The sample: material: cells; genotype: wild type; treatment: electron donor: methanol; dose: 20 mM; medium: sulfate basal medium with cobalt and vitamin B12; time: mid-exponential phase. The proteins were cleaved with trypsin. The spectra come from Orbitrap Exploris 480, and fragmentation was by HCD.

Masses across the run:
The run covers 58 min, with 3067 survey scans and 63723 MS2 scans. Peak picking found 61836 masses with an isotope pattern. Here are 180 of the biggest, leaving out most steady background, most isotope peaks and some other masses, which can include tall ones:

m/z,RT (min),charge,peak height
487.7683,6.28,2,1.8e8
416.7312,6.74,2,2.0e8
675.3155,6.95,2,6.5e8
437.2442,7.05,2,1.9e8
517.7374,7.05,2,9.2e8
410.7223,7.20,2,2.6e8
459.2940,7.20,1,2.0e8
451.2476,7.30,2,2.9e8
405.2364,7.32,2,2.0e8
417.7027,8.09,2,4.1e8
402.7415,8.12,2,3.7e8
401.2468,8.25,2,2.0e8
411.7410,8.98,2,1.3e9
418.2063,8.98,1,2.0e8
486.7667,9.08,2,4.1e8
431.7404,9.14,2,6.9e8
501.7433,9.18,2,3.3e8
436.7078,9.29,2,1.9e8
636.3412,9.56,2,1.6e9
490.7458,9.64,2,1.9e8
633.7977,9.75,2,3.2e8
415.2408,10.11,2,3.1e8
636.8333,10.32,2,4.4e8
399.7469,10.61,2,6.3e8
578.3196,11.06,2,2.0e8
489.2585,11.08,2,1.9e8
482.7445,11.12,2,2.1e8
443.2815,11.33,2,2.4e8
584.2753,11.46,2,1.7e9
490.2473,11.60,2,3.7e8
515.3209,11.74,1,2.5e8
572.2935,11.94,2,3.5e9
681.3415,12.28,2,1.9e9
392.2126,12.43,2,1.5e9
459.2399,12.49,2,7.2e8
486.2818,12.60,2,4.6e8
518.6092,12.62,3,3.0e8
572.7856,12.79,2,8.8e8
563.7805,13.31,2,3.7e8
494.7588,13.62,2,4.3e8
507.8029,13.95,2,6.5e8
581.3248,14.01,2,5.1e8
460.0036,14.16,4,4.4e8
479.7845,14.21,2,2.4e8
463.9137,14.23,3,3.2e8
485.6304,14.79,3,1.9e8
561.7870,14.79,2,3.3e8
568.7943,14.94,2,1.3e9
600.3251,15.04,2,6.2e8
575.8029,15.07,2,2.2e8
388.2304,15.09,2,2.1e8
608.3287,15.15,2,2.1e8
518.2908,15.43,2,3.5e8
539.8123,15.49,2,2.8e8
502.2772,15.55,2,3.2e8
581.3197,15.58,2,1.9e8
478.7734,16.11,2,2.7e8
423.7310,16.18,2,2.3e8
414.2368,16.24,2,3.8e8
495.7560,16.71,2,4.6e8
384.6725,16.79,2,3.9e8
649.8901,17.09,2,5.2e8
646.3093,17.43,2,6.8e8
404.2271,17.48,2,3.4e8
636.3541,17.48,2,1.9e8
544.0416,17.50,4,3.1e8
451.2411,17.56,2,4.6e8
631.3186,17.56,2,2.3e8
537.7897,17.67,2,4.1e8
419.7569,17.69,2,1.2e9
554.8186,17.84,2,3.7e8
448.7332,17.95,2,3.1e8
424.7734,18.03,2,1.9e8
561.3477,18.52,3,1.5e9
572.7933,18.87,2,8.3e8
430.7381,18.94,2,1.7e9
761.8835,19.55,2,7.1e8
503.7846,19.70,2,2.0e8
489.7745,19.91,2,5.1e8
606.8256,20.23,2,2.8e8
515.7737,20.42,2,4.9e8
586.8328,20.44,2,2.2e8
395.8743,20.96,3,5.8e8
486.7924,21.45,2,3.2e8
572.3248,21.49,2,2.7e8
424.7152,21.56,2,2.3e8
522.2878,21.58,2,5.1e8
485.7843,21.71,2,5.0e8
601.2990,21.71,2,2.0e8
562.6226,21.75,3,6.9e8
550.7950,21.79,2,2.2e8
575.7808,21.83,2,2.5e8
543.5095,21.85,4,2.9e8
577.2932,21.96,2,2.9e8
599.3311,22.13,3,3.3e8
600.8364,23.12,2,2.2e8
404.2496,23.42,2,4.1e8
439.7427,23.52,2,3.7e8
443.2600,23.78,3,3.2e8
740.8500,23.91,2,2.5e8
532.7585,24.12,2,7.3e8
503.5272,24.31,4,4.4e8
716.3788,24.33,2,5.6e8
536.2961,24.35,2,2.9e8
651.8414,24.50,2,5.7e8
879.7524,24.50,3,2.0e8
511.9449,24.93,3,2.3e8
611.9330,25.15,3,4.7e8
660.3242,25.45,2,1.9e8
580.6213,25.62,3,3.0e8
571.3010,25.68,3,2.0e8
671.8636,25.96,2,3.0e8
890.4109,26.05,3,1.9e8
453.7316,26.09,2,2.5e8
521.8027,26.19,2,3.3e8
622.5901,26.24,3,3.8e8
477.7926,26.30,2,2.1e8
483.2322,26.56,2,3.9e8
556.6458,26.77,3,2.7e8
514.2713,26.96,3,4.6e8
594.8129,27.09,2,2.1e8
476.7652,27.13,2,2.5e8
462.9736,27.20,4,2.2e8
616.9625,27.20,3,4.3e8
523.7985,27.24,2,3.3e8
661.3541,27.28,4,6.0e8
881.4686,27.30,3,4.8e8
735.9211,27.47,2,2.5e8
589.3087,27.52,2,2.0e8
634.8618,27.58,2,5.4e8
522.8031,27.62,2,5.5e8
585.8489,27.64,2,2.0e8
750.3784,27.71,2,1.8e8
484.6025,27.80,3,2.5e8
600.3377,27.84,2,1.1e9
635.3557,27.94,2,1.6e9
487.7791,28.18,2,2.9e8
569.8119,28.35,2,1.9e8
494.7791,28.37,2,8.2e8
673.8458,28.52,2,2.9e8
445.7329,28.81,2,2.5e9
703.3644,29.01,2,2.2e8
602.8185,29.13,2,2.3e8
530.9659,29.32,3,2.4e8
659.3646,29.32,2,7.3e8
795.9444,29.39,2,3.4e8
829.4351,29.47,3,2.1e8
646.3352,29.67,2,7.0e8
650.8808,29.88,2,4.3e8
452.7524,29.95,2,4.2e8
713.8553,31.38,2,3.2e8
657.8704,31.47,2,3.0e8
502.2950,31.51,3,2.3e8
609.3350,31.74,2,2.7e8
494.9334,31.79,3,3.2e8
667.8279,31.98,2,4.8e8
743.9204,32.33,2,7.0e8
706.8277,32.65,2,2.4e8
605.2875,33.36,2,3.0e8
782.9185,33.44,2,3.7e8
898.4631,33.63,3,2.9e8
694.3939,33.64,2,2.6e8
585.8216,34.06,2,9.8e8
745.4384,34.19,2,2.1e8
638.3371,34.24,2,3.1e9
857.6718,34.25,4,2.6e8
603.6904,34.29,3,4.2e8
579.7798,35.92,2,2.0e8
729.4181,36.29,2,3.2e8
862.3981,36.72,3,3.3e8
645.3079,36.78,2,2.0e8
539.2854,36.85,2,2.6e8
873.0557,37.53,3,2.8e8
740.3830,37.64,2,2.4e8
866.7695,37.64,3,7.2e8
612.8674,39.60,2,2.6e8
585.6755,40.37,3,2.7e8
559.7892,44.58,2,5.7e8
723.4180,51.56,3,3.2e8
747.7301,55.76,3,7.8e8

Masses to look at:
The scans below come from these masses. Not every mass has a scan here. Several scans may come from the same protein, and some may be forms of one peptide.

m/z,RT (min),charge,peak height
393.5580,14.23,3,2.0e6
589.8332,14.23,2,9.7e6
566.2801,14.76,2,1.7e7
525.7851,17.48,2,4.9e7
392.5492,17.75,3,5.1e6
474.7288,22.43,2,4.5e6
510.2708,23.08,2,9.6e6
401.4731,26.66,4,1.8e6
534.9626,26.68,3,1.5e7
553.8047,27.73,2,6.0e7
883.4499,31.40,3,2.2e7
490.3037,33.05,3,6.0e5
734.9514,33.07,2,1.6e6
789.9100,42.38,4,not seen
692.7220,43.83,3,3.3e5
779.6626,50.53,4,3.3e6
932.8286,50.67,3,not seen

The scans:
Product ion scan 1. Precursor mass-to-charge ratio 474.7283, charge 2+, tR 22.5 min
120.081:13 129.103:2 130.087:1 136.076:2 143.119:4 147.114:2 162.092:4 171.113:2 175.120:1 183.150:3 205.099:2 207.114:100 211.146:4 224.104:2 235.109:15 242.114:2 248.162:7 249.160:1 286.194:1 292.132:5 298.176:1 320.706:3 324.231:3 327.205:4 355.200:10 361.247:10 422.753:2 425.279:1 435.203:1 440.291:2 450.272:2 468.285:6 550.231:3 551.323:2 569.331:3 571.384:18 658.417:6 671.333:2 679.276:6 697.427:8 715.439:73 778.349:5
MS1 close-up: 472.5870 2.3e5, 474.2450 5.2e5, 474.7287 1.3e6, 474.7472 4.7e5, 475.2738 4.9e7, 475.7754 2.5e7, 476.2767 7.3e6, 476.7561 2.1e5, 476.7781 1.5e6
Putative IDs:
#1 GLVEDMER	probable
Source protein: Uncharacterized protein (C3Y92_11305, A0A4P6HLB8, Solidesulfovibrio carbinolicus)
Identified fragments: 143.119 [a2] | 171.113 [b2] | 175.120 [y1] | 435.203 [y3] | 550.231 [y4] | 679.276 [y5] | 778.349 [y6]
Probably mixed in: SFGSPIITK, charge 2, m/z 475.27; its peaks: 147.114 [y1] | 235.109 [b2] | 248.162 [y2] | 292.132 [b3] | 361.247 [y3] | 571.384 [y5] | 658.417 [y6] | 715.439 [y7]

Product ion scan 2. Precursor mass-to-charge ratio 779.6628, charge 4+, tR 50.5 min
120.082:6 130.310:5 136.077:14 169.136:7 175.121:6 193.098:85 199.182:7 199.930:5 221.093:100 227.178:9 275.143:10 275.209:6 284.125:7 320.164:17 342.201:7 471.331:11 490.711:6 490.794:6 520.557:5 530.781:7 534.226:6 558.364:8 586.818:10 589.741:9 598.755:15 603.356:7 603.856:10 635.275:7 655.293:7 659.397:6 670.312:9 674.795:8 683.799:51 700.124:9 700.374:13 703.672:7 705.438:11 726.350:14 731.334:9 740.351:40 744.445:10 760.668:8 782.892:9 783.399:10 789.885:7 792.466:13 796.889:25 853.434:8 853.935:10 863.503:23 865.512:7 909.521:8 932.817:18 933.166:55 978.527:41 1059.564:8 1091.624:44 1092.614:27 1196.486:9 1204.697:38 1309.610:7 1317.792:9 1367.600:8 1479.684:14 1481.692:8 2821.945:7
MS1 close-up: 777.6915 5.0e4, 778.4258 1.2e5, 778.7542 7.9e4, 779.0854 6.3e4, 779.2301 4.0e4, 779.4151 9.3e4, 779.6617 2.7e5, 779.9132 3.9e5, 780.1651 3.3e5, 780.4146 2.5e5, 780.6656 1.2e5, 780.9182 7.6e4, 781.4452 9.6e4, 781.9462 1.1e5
Putative IDs:
#1 GYVPADMHEGLESEIGLILLDASFSPVKK	confident
Source protein: DNA-directed RNA polymerase subunit alpha (rpoA, A0A4P6HMG9, Solidesulfovibrio carbinolicus)
Identified fragments: 120.082 [immonium F] | 136.077 [immonium Y] | 193.098 [a2] | 199.182 [internal-LI-CO] | 221.093 [b2] | 227.178 [internal-LI] | 275.209 [y2] | 284.125 [internal-PAD] | 320.164 [b3] | 471.331 [y4] | 558.364 [y5] | 659.397 [y12++] | 705.438 [y6] | 744.445 [y14++] | 792.466 [y7] | 863.503 [y8] | 865.512 [y16++] | 932.817 [y26+++] | 978.527 [y9] | 1091.624 [y10] | 1204.697 [y11] | 1317.792 [y12]

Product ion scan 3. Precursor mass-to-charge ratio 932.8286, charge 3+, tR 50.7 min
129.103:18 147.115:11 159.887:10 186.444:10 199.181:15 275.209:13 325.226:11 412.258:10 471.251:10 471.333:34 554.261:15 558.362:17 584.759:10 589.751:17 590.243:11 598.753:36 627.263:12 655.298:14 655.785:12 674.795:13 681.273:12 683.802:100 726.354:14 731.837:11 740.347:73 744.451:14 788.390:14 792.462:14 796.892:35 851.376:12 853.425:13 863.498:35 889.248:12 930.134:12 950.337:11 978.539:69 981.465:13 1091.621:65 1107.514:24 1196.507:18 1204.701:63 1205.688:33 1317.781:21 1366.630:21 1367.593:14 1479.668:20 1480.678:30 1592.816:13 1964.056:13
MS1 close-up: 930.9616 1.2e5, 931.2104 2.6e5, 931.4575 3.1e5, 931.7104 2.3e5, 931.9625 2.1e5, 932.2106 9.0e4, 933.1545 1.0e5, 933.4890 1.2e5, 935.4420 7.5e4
Relative to scan 2, this peptide measures about 319.16 Da lighter. Recurring here: that scan's y5, y7, y8, y9, y10, y11, y12 and y14++.
Putative IDs:
#1 PADMHEGLESEIGLILLDASFSPVKK	confident
Source protein: DNA-directed RNA polymerase subunit alpha (rpoA, A0A4P6HMG9, Solidesulfovibrio carbinolicus)
Identified fragments: 129.103 [y1-H2O] | 147.115 [y1] | 275.209 [y2] | 325.226 [internal-PVK] | 412.258 [internal-SPVK] | 471.333 [y4] | 558.362 [y5] | 589.751 [b11-H2O++] | 598.753 [b11++] | 655.298 [b12++] | 674.795 [b13-H2O++] | 681.273 [b6] | 683.802 [b13++] | 740.347 [b14++] | 744.451 [y14++] | 792.462 [y7] | 796.892 [b15++] | 851.376 [b8] | 853.425 [b16++] | 863.498 [y8] | 978.539 [y9] | 1091.621 [y10] | 1196.507 [b11] | 1204.701 [y11] | 1317.781 [y12] | 1479.668 [b14] | 1480.678 [b14 13C]

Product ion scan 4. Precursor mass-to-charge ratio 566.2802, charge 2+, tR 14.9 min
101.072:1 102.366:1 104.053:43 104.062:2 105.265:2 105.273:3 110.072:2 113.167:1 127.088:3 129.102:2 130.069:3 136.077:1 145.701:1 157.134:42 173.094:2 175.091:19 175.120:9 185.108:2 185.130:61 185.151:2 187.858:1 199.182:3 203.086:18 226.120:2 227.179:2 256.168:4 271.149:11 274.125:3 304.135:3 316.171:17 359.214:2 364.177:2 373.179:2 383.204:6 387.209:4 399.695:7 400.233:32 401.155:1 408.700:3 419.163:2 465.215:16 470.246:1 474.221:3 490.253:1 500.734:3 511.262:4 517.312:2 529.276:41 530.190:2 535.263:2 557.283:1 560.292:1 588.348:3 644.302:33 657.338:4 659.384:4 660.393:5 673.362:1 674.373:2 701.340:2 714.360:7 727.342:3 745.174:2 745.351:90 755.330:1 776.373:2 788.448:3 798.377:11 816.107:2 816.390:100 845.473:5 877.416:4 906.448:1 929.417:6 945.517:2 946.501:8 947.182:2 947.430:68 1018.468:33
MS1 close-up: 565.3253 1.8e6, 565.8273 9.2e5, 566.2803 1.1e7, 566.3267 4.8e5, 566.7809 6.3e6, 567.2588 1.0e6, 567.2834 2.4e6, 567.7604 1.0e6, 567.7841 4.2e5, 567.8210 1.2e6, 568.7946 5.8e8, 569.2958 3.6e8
Putative IDs:
#1 LAMATDEPQR	confident
Source protein: DNA-directed RNA polymerase subunit alpha (rpoA, A0A4P6HMG9, Solidesulfovibrio carbinolicus)
Identified fragments: 101.072 [immonium Q] | 104.053 [immonium M] | 157.134 [a2] | 173.094 [internal-AT] | 175.091 [internal-AM-CO] | 175.120 [y1] | 185.130 [b2] | 203.086 [internal-AM] | 226.120 [internal-PQ] | 274.125 [internal-AMA] | 304.135 [internal-MAT] | 316.171 [b3] | 359.214 [a4] | 364.177 [y6-H2O++] | 373.179 [y6++] | 383.204 [y3-NH3] | 387.209 [b4] | 399.695 [y7-H2O++] | 400.233 [y3] | 408.700 [y7++] | 419.163 [internal-MATD] | 465.215 [y8-H2O++] | 470.246 [b5-H2O] | 474.221 [y8++] | 500.734 [y9-H2O++] | 511.262 [y4-H2O] | 529.276 [y4] | 644.302 [y5] | 727.342 [y6-H2O] | 745.351 [y6] | 798.377 [y7-H2O] | 816.390 [y7] | 929.417 [y8-H2O] | 947.430 [y8] | 1018.468 [y9]
Probably mixed in: LATGQAALTQR, charge 2, m/z 565.32; its peaks: 517.312 [y4] | 588.348 [y5] | 659.384 [y6] | 945.517 [y9]

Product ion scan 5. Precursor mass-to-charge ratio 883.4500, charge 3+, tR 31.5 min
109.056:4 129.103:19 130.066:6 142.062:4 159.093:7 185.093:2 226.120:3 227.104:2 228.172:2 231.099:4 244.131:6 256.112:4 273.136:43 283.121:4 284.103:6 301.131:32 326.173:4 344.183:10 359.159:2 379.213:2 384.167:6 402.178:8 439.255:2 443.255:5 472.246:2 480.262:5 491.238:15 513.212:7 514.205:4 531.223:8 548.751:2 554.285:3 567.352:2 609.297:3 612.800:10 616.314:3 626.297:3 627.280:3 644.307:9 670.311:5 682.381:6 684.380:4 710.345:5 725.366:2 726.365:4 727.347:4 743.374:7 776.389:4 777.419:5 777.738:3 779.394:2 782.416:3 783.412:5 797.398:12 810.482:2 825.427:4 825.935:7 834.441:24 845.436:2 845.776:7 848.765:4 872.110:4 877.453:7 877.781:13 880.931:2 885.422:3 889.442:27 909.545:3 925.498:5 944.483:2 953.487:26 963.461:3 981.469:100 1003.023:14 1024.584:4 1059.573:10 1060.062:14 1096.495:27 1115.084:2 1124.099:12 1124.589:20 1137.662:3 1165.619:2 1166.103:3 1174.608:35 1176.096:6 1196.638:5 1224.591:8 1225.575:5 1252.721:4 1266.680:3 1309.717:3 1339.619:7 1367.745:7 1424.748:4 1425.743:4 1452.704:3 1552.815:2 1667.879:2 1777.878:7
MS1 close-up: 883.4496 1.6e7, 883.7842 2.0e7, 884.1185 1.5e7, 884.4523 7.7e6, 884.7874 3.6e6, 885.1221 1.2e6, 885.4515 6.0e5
Putative IDs:
#1 NWTELVKPEVLDKDPSSTETFGR	confident
Source protein: DNA-directed RNA polymerase subunit alpha (rpoA, A0A4P6HMG9, Solidesulfovibrio carbinolicus)
Identified fragments: 159.093 [immonium W] | 185.093 [internal-PS] | 227.104 [internal-PE] | 228.172 [internal-VK] | 231.099 [internal-TE] | 244.131 [internal-DK] | 273.136 [a2] | 283.121 [b2-H2O] | 284.103 [b2-NH3] | 301.131 [b2] | 326.173 [internal-PEV] | 344.183 [internal-TEL] | 359.159 [internal-DKD] | 379.213 [y3] | 384.167 [b3-H2O] | 402.178 [b3] | 439.255 [internal-PEVL] | 443.255 [internal-TELV] | 472.246 [internal-LDKD] | 480.262 [y4] | 491.238 [y9++] | 513.212 [b4-H2O] | 531.223 [b4] | 548.751 [y10++] | 554.285 [internal-PEVLD] | 609.297 [y5] | 612.800 [y11++] | 616.314 [a5] | 626.297 [b5-H2O] | 627.280 [b5-NH3] | 644.307 [b5] | 670.311 [y12++] | 682.381 [internal-PEVLDK] | 710.345 [y6] | 725.366 [b6-H2O] | 743.374 [b6] | 776.389 [y14++] | 783.412 [y21+++] | 825.427 [b14-H2O++] | 825.935 [b14-H2O++ 13C] | 834.441 [b14++] | 845.436 [y22+++] | 845.776 [y22+++ 13C] | 877.453 [p-H2O+++] | 877.781 [p-NH3+++] | 880.931 [y16-NH3++] | 889.442 [y16++] | 944.483 [y17-H2O++] | 953.487 [y17++] | 963.461 [y9-H2O] | 981.469 [y9] | 1003.023 [y18++] | 1096.495 [y10] | 1115.084 [y20-H2O++] | 1166.103 [y21-NH3++] | 1174.608 [y21++] | 1196.638 [b10] | 1224.591 [y11] | 1309.717 [b11] | 1339.619 [y12] | 1424.748 [b12] | 1425.743 [b12 13C] | 1452.704 [y13] | 1667.879 [b14] | 1777.878 [y16]

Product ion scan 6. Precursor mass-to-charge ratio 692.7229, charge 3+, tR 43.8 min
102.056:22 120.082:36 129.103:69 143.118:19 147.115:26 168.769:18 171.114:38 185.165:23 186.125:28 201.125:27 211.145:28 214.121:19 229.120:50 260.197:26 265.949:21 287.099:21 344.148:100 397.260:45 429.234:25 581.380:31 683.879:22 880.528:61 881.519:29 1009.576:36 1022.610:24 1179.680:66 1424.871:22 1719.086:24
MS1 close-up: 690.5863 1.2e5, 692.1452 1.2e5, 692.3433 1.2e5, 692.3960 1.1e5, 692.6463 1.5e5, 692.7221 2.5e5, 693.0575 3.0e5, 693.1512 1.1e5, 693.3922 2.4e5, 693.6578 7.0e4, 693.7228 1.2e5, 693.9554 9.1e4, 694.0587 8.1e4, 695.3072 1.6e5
Putative IDs:
#1 IDDLVNVQGLEGELAIHLK	confident
Source protein: Uncharacterized protein (C3Y92_11305, A0A4P6HLB8, Solidesulfovibrio carbinolicus)
Identified fragments: 102.056 [immonium E] | 129.103 [y1-H2O] | 143.118 [internal-GL-CO] | 147.115 [y1] | 171.114 [internal-GL] | 186.125 [internal-VN-CO] | 201.125 [a2] | 214.121 [internal-VN] | 229.120 [b2] | 260.197 [y2] | 344.148 [b3] | 397.260 [y3] | 581.380 [y5] | 880.528 [y8] | 1009.576 [y9] | 1179.680 [y11]

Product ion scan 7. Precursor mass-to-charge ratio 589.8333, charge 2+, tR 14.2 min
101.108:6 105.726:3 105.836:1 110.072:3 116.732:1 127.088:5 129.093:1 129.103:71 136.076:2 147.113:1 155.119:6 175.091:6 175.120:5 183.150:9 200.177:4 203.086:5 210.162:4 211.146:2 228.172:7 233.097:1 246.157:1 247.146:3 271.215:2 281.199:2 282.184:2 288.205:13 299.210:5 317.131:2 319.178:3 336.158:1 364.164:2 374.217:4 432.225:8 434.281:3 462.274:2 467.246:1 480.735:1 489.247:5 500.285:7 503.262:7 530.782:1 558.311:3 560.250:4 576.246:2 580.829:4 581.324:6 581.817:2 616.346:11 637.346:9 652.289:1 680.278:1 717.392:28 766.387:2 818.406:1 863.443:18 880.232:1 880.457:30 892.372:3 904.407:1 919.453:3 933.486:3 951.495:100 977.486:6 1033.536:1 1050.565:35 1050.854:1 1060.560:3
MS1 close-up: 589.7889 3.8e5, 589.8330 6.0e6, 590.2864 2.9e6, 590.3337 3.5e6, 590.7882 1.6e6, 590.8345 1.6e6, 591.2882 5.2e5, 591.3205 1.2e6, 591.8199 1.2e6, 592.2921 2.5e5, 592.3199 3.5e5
Putative IDs:
#1 KVAYTIEQAR	confident
Source protein: DNA-directed RNA polymerase subunit alpha (rpoA, A0A4P6HMG9, Solidesulfovibrio carbinolicus)
Identified fragments: 101.108 [a1] | 136.076 [immonium Y] | 175.120 [y1] | 200.177 [a2] | 210.162 [b2-H2O] | 211.146 [b2-NH3] | 228.172 [b2] | 246.157 [y2] | 271.215 [a3] | 281.199 [b3-H2O] | 282.184 [b3-NH3] | 299.210 [b3] | 336.158 [internal-AYT] | 374.217 [y3] | 434.281 [a4] | 462.274 [b4] | 467.246 [y8-H2O++] | 503.262 [y4] | 580.829 [p-H2O++] | 581.324 [p-NH3++] | 616.346 [y5] | 717.392 [y6] | 880.457 [y7] | 933.486 [y8-H2O] | 951.495 [y8] | 1033.536 [y9-NH3] | 1050.565 [y9]
Probably mixed in: AMNPEHPDLR, charge 2, m/z 590.29; its peaks: 203.086 [b2] | 288.205 [y2] | 317.131 [b3] | 500.285 [y4] | 637.346 [y5] | 766.387 [y6] | 863.443 [y7] | 892.372 [b8] | 977.486 [y8]

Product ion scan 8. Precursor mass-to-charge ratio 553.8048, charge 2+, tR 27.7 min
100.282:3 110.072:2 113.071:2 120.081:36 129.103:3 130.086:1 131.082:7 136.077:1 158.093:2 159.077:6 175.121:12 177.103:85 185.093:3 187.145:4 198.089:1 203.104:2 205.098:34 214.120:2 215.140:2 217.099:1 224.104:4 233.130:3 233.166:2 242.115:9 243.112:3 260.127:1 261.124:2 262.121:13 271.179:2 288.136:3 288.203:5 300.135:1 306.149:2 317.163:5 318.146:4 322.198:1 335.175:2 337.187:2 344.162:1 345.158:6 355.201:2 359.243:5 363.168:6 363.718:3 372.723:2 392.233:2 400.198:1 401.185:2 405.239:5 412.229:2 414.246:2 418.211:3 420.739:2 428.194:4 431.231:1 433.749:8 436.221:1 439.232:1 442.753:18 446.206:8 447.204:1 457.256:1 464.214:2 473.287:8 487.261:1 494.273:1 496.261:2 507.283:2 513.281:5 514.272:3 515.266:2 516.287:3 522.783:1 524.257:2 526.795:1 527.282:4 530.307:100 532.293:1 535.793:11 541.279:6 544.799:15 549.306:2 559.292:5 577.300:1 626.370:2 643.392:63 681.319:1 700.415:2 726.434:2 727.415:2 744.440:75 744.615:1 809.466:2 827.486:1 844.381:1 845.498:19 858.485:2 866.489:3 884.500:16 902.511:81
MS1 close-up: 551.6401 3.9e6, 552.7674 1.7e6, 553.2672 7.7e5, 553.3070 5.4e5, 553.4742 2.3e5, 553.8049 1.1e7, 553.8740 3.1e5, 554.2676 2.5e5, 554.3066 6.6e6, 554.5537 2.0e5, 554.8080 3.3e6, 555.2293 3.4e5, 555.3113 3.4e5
Putative IDs:
#1 GFGTTLGNALR	confident
Source protein: DNA-directed RNA polymerase subunit alpha (rpoA, A0A4P6HMG9, Solidesulfovibrio carbinolicus)
Identified fragments: 120.081 [immonium F] | 131.082 [internal-GT-CO] | 158.093 [y1-NH3] | 159.077 [internal-GT] | 175.121 [y1] | 177.103 [a2] | 185.093 [internal-TT-H2O] | 187.145 [internal-TL-CO] | 203.104 [internal-TT] | 205.098 [b2] | 215.140 [internal-TL] | 242.115 [internal-GTT-H2O] | 243.112 [internal-GNA] | 260.127 [internal-GTT] | 262.121 [b3] | 271.179 [y2-NH3] | 288.136 [internal-FGT-H2O] | 288.203 [y2] | 306.149 [internal-FGT] | 322.198 [y6++] | 335.175 [a4] | 345.158 [b4-H2O] | 359.243 [y3] | 363.168 [b4] | 363.718 [y7-H2O++] | 372.723 [y7++] | 414.246 [y8-H2O++] | 436.221 [a5] | 442.753 [y9-H2O++] | 446.206 [b5-H2O] | 464.214 [b5] | 473.287 [y4] | 513.281 [y5-NH3] | 516.287 [y10-H2O++] | 530.307 [y5] | 544.799 [p-H2O++] | 549.306 [a6] | 559.292 [b6-H2O] | 577.300 [b6] | 626.370 [y6-NH3] | 643.392 [y6] | 726.434 [y7-H2O] | 727.415 [y7-NH3] | 744.440 [y7] | 827.486 [y8-H2O] | 845.498 [y8] | 884.500 [y9-H2O] | 902.511 [y9]

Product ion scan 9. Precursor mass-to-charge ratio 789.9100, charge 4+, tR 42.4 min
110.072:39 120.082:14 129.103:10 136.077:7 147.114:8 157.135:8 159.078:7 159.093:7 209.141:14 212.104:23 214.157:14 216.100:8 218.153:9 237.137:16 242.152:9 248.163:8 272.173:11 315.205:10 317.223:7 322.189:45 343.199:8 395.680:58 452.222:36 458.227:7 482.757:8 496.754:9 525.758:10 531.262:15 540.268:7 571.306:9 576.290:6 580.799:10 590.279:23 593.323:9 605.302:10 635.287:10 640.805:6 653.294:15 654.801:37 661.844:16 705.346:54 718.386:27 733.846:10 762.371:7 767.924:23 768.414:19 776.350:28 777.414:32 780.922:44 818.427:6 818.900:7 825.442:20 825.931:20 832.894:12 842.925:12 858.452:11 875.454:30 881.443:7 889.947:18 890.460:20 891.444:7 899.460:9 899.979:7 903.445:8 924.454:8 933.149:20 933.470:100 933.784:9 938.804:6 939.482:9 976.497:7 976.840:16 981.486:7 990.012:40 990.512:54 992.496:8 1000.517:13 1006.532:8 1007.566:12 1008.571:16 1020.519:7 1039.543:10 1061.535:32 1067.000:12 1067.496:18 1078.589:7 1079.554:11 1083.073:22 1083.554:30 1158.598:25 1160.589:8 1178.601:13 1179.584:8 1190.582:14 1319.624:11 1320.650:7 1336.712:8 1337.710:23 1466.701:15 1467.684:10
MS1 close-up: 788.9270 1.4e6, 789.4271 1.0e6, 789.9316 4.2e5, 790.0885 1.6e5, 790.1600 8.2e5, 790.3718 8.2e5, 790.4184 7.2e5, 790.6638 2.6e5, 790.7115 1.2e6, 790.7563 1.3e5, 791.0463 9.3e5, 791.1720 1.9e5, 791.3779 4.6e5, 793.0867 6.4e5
Putative IDs:
#1 ASAIQGNHNVSVLSEDVLIATLSEDRDFR	confident
Source protein: DNA-directed RNA polymerase subunit alpha (rpoA, A0A4P6HMG9, Solidesulfovibrio carbinolicus)
Identified fragments: 110.072 [immonium H] | 120.082 [immonium F] | 159.078 [b2] | 212.104 [b3-H2O] | 315.205 [a4] | 322.189 [y2] | 343.199 [b4] | 496.754 [b10++] | 531.262 [b11-H2O++] | 540.268 [b11++] | 576.290 [y4-NH3] | 580.799 [b12-H2O++] | 593.323 [y4] | 605.302 [y10++] | 661.844 [y11++] | 718.386 [y12++] | 762.371 [b8-NH3] | 767.924 [y13++] | 825.442 [y14++] | 881.443 [y15-NH3++] | 889.947 [y15++] | 924.454 [y16-H2O++] | 933.470 [y16++] | 938.804 [y25+++] | 976.497 [y26+++] | 981.486 [y17-NH3++] | 990.012 [y17++] | 992.496 [b10] | 1039.543 [y18++] | 1061.535 [b11-H2O] | 1083.073 [y19++] | 1160.589 [b23++] | 1178.601 [b12]
Probably mixed in: SGALEILMPAVQPADLWKESGR, charge 3, m/z 790.09; its peaks: 216.100 [b3] | 458.227 [b5] | 990.512 [y8] | 1158.598 [y10]

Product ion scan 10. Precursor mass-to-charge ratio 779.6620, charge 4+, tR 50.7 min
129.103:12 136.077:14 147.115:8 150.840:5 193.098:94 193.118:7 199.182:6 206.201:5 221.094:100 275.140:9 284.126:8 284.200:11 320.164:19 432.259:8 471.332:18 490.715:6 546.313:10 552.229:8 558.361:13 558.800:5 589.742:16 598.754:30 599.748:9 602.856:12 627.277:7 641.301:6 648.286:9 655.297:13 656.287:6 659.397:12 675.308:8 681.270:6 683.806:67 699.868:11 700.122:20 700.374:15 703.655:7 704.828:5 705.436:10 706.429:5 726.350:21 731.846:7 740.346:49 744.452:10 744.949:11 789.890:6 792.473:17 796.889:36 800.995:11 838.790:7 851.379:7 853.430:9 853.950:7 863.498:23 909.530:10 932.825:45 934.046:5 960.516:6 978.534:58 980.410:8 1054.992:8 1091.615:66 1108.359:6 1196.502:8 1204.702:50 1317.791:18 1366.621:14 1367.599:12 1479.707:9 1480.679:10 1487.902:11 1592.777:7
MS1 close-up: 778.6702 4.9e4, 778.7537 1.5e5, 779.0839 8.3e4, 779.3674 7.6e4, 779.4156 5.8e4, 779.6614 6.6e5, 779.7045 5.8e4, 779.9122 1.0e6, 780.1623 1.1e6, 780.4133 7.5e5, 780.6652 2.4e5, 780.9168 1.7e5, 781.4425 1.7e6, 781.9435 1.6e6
Same precursor as scan 2 and at about the same time. Recurring here: that scan's y8, y9, y10, y11, y12, y12++, y14++ and y26+++.
Putative IDs:
#1 GYVPADMHEGLESEIGLILLDASFSPVKK	confident
Source protein: DNA-directed RNA polymerase subunit alpha (rpoA, A0A4P6HMG9, Solidesulfovibrio carbinolicus)
Identified fragments: 129.103 [y1-H2O] | 136.077 [immonium Y] | 147.115 [y1] | 193.098 [a2] | 221.094 [b2] | 284.126 [internal-PAD] | 284.200 [internal-IGL] | 320.164 [b3] | 432.259 [y8++] | 471.332 [y4] | 546.313 [y10++] | 552.229 [internal-PADMH] | 558.361 [y5] | 602.856 [y11++] | 659.397 [y12++] | 681.270 [internal-PADMHE] | 705.436 [y6] | 744.452 [y14++] | 744.949 [y14++ 13C] | 792.473 [y7] | 800.995 [y15++] | 863.498 [y8] | 932.825 [y26+++] | 960.516 [y9-H2O] | 978.534 [y9] | 1091.615 [y10] | 1204.702 [y11] | 1317.791 [y12] | 1487.902 [y14]

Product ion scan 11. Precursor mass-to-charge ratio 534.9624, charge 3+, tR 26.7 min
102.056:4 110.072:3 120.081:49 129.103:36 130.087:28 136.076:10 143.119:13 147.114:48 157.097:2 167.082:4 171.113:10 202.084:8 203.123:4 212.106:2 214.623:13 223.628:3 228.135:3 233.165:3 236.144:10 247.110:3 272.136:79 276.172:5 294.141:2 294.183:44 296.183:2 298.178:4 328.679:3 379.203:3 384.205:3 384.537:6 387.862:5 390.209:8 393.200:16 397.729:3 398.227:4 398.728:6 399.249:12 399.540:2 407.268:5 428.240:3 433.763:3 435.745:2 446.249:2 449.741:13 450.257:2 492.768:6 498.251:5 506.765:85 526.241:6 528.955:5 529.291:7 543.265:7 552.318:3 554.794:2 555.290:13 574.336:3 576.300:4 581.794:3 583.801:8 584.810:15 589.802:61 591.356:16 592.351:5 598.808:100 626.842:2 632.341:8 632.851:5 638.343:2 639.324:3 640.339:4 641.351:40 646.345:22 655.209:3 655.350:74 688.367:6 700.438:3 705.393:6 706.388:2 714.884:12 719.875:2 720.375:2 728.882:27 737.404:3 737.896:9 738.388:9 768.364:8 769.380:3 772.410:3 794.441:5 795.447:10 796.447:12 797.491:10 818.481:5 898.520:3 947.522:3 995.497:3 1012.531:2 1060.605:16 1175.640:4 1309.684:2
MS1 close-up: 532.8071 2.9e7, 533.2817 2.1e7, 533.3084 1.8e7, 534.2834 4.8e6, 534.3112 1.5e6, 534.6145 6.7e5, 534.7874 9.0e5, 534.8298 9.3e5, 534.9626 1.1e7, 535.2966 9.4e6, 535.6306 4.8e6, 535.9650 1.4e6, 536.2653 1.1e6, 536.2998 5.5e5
Putative IDs:
#1 RRDDIELNPSLFK	confident
Source protein: DNA-directed RNA polymerase subunit alpha (rpoA, A0A4P6HMG9, Solidesulfovibrio carbinolicus)
Identified fragments: 102.056 [immonium E] | 120.081 [immonium F] | 129.103 [y1-H2O] | 130.087 [y1-NH3] | 147.114 [y1] | 212.106 [internal-NP] | 214.623 [b3++] | 228.135 [internal-LN] | 272.136 [b4++] | 276.172 [y2-H2O] | 294.183 [y2] | 296.183 [y5++] | 298.178 [internal-PSL] | 328.679 [b5++] | 393.200 [b6++] | 407.268 [y3] | 428.240 [b3] | 449.741 [b7++] | 498.251 [b8-NH3++] | 506.765 [b8++] | 526.241 [b4-NH3] | 528.955 [p-H2O+++] | 529.291 [p-NH3+++] | 543.265 [b4] | 555.290 [b9++] | 589.802 [b10-H2O++] | 591.356 [y5] | 598.808 [b10++] | 638.343 [b5-H2O] | 639.324 [b5-NH3] | 646.345 [b11-H2O++] | 655.350 [b11++] | 688.367 [y6-NH3] | 705.393 [y6] | 714.884 [y12-H2O++] | 719.875 [b12-H2O++] | 720.375 [b12-NH3++] | 728.882 [b12++] | 768.364 [b6-NH3] | 818.481 [y7] | 947.522 [y8] | 995.497 [b8-NH3] | 1012.531 [b8] | 1060.605 [y9] | 1175.640 [y10] | 1309.684 [b11]

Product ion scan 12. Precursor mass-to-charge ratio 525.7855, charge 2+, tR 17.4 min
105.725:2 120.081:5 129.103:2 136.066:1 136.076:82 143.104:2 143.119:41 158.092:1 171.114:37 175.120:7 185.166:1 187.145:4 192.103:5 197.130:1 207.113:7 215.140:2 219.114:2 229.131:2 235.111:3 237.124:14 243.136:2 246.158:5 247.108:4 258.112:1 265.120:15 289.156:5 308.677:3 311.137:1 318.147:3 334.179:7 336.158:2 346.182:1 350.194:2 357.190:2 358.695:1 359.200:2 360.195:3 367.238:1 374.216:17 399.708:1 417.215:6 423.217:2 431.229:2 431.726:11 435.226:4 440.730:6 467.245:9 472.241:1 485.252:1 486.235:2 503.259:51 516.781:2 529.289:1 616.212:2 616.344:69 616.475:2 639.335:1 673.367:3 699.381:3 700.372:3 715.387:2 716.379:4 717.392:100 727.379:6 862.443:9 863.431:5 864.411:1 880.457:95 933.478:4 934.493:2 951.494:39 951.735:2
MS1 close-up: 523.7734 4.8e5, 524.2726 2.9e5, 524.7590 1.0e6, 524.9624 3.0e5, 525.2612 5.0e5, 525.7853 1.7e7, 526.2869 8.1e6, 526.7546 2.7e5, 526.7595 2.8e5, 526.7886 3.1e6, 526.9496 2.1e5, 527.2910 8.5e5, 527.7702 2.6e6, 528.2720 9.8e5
Against scan 7, this peptide measures about 128.10 Da lighter. The peaks in common include scan 7's y1, y2, y3, y4, y5, y6, y7 and y8. Moved by the same mass: scan 7's b3 to 171.114 (b2 here), b4 to 334.179 (b3 here).
Putative IDs:
#1 VAYTIEQAR	confident
Source protein: DNA-directed RNA polymerase subunit alpha (rpoA, A0A4P6HMG9, Solidesulfovibrio carbinolicus)
Identified fragments: 136.076 [immonium Y] | 143.119 [a2] | 158.092 [y1-NH3] | 171.114 [b2] | 175.120 [y1] | 187.145 [internal-TI-CO] | 197.130 [internal-TI-H2O] | 207.113 [internal-AY-CO] | 215.140 [internal-TI] | 229.131 [y2-NH3] | 235.111 [internal-AY] | 237.124 [internal-YT-CO] | 243.136 [internal-IE] | 246.158 [y2] | 247.108 [internal-YT-H2O] | 258.112 [internal-EQ] | 265.120 [internal-YT] | 308.677 [y5++] | 318.147 [internal-AYT-H2O] | 334.179 [b3] | 336.158 [internal-AYT] | 350.194 [y6-H2O++] | 357.190 [y3-NH3] | 359.200 [y6++] | 374.216 [y3] | 417.215 [b4-H2O] | 431.726 [y7-H2O++] | 435.226 [b4] | 440.730 [y7++] | 467.245 [y8-H2O++] | 472.241 [internal-TIEQ] | 485.252 [y4-H2O] | 486.235 [y4-NH3] | 503.259 [y4] | 516.781 [p-H2O++] | 616.344 [y5] | 699.381 [y6-H2O] | 700.372 [y6-NH3] | 717.392 [y6] | 862.443 [y7-H2O] | 863.431 [y7-NH3] | 880.457 [y7] | 933.478 [y8-H2O] | 951.494 [y8]

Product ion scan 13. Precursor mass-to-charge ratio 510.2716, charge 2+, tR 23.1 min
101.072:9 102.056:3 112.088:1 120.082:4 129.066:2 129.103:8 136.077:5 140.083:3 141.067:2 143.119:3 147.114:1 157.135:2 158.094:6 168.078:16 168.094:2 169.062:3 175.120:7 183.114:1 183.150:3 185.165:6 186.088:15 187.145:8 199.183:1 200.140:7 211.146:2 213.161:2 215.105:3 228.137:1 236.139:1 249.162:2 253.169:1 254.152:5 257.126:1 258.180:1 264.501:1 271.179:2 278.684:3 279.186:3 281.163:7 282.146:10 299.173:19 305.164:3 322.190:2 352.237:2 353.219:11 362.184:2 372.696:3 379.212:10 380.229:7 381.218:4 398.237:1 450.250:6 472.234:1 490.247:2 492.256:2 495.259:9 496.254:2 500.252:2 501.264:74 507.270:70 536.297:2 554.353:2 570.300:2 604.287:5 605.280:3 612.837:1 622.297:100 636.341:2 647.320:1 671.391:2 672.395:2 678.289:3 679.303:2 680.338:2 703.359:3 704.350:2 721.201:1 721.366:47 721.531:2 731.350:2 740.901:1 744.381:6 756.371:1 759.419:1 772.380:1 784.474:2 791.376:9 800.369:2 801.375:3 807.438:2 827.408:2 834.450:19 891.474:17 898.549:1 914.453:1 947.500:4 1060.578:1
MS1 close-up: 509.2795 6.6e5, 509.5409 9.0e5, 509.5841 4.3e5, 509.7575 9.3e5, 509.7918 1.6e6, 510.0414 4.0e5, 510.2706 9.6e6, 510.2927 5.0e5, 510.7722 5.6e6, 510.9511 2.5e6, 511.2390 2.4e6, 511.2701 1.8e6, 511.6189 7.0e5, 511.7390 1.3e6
Putative IDs:
#1 QGLVDGAGFR	confident
Source protein: Uncharacterized protein (C3Y92_11305, A0A4P6HLB8, Solidesulfovibrio carbinolicus)
Identified fragments: 101.072 [a1] | 112.088 [immonium R-NH3] | 120.082 [immonium F] | 129.066 [internal-GA] | 158.094 [a2] | 168.078 [b2-H2O] | 169.062 [b2-NH3] | 175.120 [y1] | 185.165 [internal-LV-CO] | 186.088 [b2] | 213.161 [internal-LV] | 215.105 [internal-VD] | 271.179 [a3] | 281.163 [b3-H2O] | 282.146 [b3-NH3] | 299.173 [b3] | 305.164 [y2-NH3] | 322.190 [y2] | 362.184 [y3-NH3] | 379.212 [y3] | 380.229 [b4-H2O] | 381.218 [b4-NH3] | 450.250 [y4] | 490.247 [y5-NH3] | 495.259 [b5-H2O] | 501.264 [p-H2O++] | 507.270 [y5] | 604.287 [y6-H2O] | 622.297 [y6] | 680.338 [b8-H2O] | 703.359 [y7-H2O] | 721.366 [y7] | 827.408 [b9-H2O] | 834.450 [y8] | 891.474 [y9]

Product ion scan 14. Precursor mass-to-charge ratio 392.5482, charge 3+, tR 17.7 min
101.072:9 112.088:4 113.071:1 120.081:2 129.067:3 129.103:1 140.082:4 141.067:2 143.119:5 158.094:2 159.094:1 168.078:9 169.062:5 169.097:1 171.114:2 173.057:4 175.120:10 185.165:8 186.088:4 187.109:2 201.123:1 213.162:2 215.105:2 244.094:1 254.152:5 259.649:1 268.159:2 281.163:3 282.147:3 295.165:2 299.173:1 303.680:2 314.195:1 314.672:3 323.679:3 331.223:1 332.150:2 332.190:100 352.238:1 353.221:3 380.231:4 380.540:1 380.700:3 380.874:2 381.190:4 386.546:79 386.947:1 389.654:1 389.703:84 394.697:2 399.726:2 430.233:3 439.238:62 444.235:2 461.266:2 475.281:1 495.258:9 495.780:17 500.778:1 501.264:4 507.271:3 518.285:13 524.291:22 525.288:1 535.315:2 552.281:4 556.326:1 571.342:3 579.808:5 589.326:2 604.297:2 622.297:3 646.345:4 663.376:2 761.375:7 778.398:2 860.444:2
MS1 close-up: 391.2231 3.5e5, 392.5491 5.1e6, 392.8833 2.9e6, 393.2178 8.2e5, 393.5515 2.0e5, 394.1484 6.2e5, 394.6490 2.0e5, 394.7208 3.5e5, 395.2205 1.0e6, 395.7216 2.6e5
Against scan 13, this peptide measures about 156.09 Da heavier. Recurring here: that scan's b2, b3 and y1. Moved by the same mass: that scan's y3 to 535.315 (y4 here), y5 to 663.376 (y6 here), y6 to 778.398 (y7 here).
Putative IDs:
#1 QGLVDGAGFRR	confident
Source protein: Uncharacterized protein (C3Y92_11305, A0A4P6HLB8, Solidesulfovibrio carbinolicus)
Identified fragments: 101.072 [a1] | 112.088 [immonium R-NH3] | 120.081 [immonium F] | 129.067 [internal-GA] | 143.119 [internal-GL-CO] | 158.094 [a2] | 168.078 [b2-H2O] | 169.062 [b2-NH3] | 171.114 [internal-GL] | 173.057 [internal-DG] | 175.120 [y1] | 185.165 [internal-LV-CO] | 186.088 [b2] | 187.109 [internal-VD-CO] | 213.162 [internal-LV] | 215.105 [internal-VD] | 244.094 [internal-DGA] | 259.649 [y4-NH3++] | 268.159 [y4++] | 281.163 [b3-H2O] | 282.147 [b3-NH3] | 295.165 [y5-NH3++] | 299.173 [b3] | 303.680 [y5++] | 314.195 [y2-NH3] | 323.679 [y6-NH3++] | 331.223 [y2] | 332.190 [y6++] | 380.231 [b4-H2O] | 380.700 [y7-H2O++] | 381.190 [y7-NH3++] | 386.546 [p-H2O+++] | 389.703 [y7++] | 430.233 [y8-H2O++] | 439.238 [y8++] | 461.266 [y3-NH3] | 495.258 [b5-H2O] | 495.780 [y9++] | 501.264 [b10++] | 518.285 [y4-NH3] | 524.291 [y10++] | 535.315 [y4] | 552.281 [b6-H2O] | 589.326 [y5-NH3] | 646.345 [y6-NH3] | 663.376 [y6] | 761.375 [y7-NH3] | 778.398 [y7] | 860.444 [y8-NH3]

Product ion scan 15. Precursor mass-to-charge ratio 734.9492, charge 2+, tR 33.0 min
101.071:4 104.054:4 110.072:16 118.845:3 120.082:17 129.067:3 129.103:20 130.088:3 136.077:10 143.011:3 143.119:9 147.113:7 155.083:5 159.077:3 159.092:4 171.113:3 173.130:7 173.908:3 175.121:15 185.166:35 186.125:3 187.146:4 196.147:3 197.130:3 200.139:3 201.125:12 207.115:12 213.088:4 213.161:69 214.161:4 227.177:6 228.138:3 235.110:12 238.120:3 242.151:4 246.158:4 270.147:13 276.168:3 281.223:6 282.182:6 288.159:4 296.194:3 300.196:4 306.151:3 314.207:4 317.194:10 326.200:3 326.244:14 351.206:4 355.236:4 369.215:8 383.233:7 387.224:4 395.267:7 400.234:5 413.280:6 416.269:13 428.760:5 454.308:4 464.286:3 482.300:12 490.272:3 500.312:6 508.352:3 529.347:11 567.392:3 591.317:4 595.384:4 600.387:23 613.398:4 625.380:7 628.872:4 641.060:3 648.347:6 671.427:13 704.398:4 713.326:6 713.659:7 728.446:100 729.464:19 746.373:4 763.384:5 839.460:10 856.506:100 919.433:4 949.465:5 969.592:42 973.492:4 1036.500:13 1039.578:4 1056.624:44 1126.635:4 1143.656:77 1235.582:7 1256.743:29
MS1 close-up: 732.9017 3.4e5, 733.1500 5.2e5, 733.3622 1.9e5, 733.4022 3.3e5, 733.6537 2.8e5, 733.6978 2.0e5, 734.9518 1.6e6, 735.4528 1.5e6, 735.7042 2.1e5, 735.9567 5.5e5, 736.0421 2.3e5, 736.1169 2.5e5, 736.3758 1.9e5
Putative IDs:
#1 VLLSSLQGAAIVAAR	confident
Source protein: DNA-directed RNA polymerase subunit alpha (rpoA, A0A4P6HMG9, Solidesulfovibrio carbinolicus)
Identified fragments: 101.071 [immonium Q] | 129.067 [internal-GA] | 143.119 [internal-VA-CO] | 171.113 [internal-VA] | 173.130 [internal-LS-CO] | 175.121 [y1] | 185.166 [a2] | 201.125 [internal-LS] | 213.161 [b2] | 227.177 [internal-LL] | 242.151 [internal-LQ] | 246.158 [y2] | 270.147 [internal-LSS-H2O] | 288.159 [internal-LSS] | 314.207 [internal-LLS] | 317.194 [y3] | 326.244 [b3] | 355.236 [internal-AAIV] | 395.267 [b4-H2O] | 413.280 [b4] | 416.269 [y4] | 428.760 [y9++] | 482.300 [b5-H2O] | 500.312 [b5] | 529.347 [y5] | 595.384 [b6-H2O] | 600.387 [y6] | 613.398 [b6] | 628.872 [y13++] | 671.427 [y7] | 728.446 [y8] | 856.506 [y9] | 969.592 [y10] | 1056.624 [y11] | 1126.635 [y12-NH3] | 1143.656 [y12] | 1256.743 [y13]
Probably mixed in: SFAQSWDFTPGAR, charge 2, m/z 735.35; its peaks: 235.110 [b2] | 400.234 [y4] | 648.347 [y6] | 763.384 [y7] | 949.465 [y8] | 1235.582 [y11]

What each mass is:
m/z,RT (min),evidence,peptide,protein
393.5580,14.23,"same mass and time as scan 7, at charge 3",KVAYTIEQAR,rpoA
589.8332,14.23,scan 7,KVAYTIEQAR,rpoA
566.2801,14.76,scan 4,LAMATDEPQR,rpoA
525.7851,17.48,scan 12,VAYTIEQAR,rpoA
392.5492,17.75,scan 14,QGLVDGAGFRR,Uncharacterized protein (A0A4P6HLB8)
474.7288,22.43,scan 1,GLVEDMER,Uncharacterized protein (A0A4P6HLB8)
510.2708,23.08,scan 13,QGLVDGAGFR,Uncharacterized protein (A0A4P6HLB8)
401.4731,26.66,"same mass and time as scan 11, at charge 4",RRDDIELNPSLFK,rpoA
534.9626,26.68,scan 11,RRDDIELNPSLFK,rpoA
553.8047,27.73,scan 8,GFGTTLGNALR,rpoA
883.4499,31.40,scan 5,NWTELVKPEVLDKDPSSTETFGR,rpoA
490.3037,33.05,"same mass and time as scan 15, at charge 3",VLLSSLQGAAIVAAR,rpoA
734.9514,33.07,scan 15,VLLSSLQGAAIVAAR,rpoA
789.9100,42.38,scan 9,ASAIQGNHNVSVLSEDVLIATLSEDRDFR,rpoA
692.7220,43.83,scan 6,IDDLVNVQGLEGELAIHLK,Uncharacterized protein (A0A4P6HLB8)
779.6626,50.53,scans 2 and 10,GYVPADMHEGLESEIGLILLDASFSPVKK,rpoA
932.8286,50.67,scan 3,PADMHEGLESEIGLILLDASFSPVKK,rpoA

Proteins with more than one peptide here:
- Scans 1, 6, 13 and 14: 4 peptides of Uncharacterized protein (C3Y92_11305, A0A4P6HLB8, Solidesulfovibrio carbinolicus). These scans cover residues 16-34, 57-64 and 80-90 of its 101 residues.
- Scans 2, 3, 4, 5, 7, 8, 9, 10, 11, 12 and 15: 10 peptides of DNA-directed RNA polymerase subunit alpha (rpoA, A0A4P6HMG9, Solidesulfovibrio carbinolicus). These scans cover residues 14-36, 45-55, 57-71, 101-110, 123-151, 161-198 and 253-265 of its 347 residues.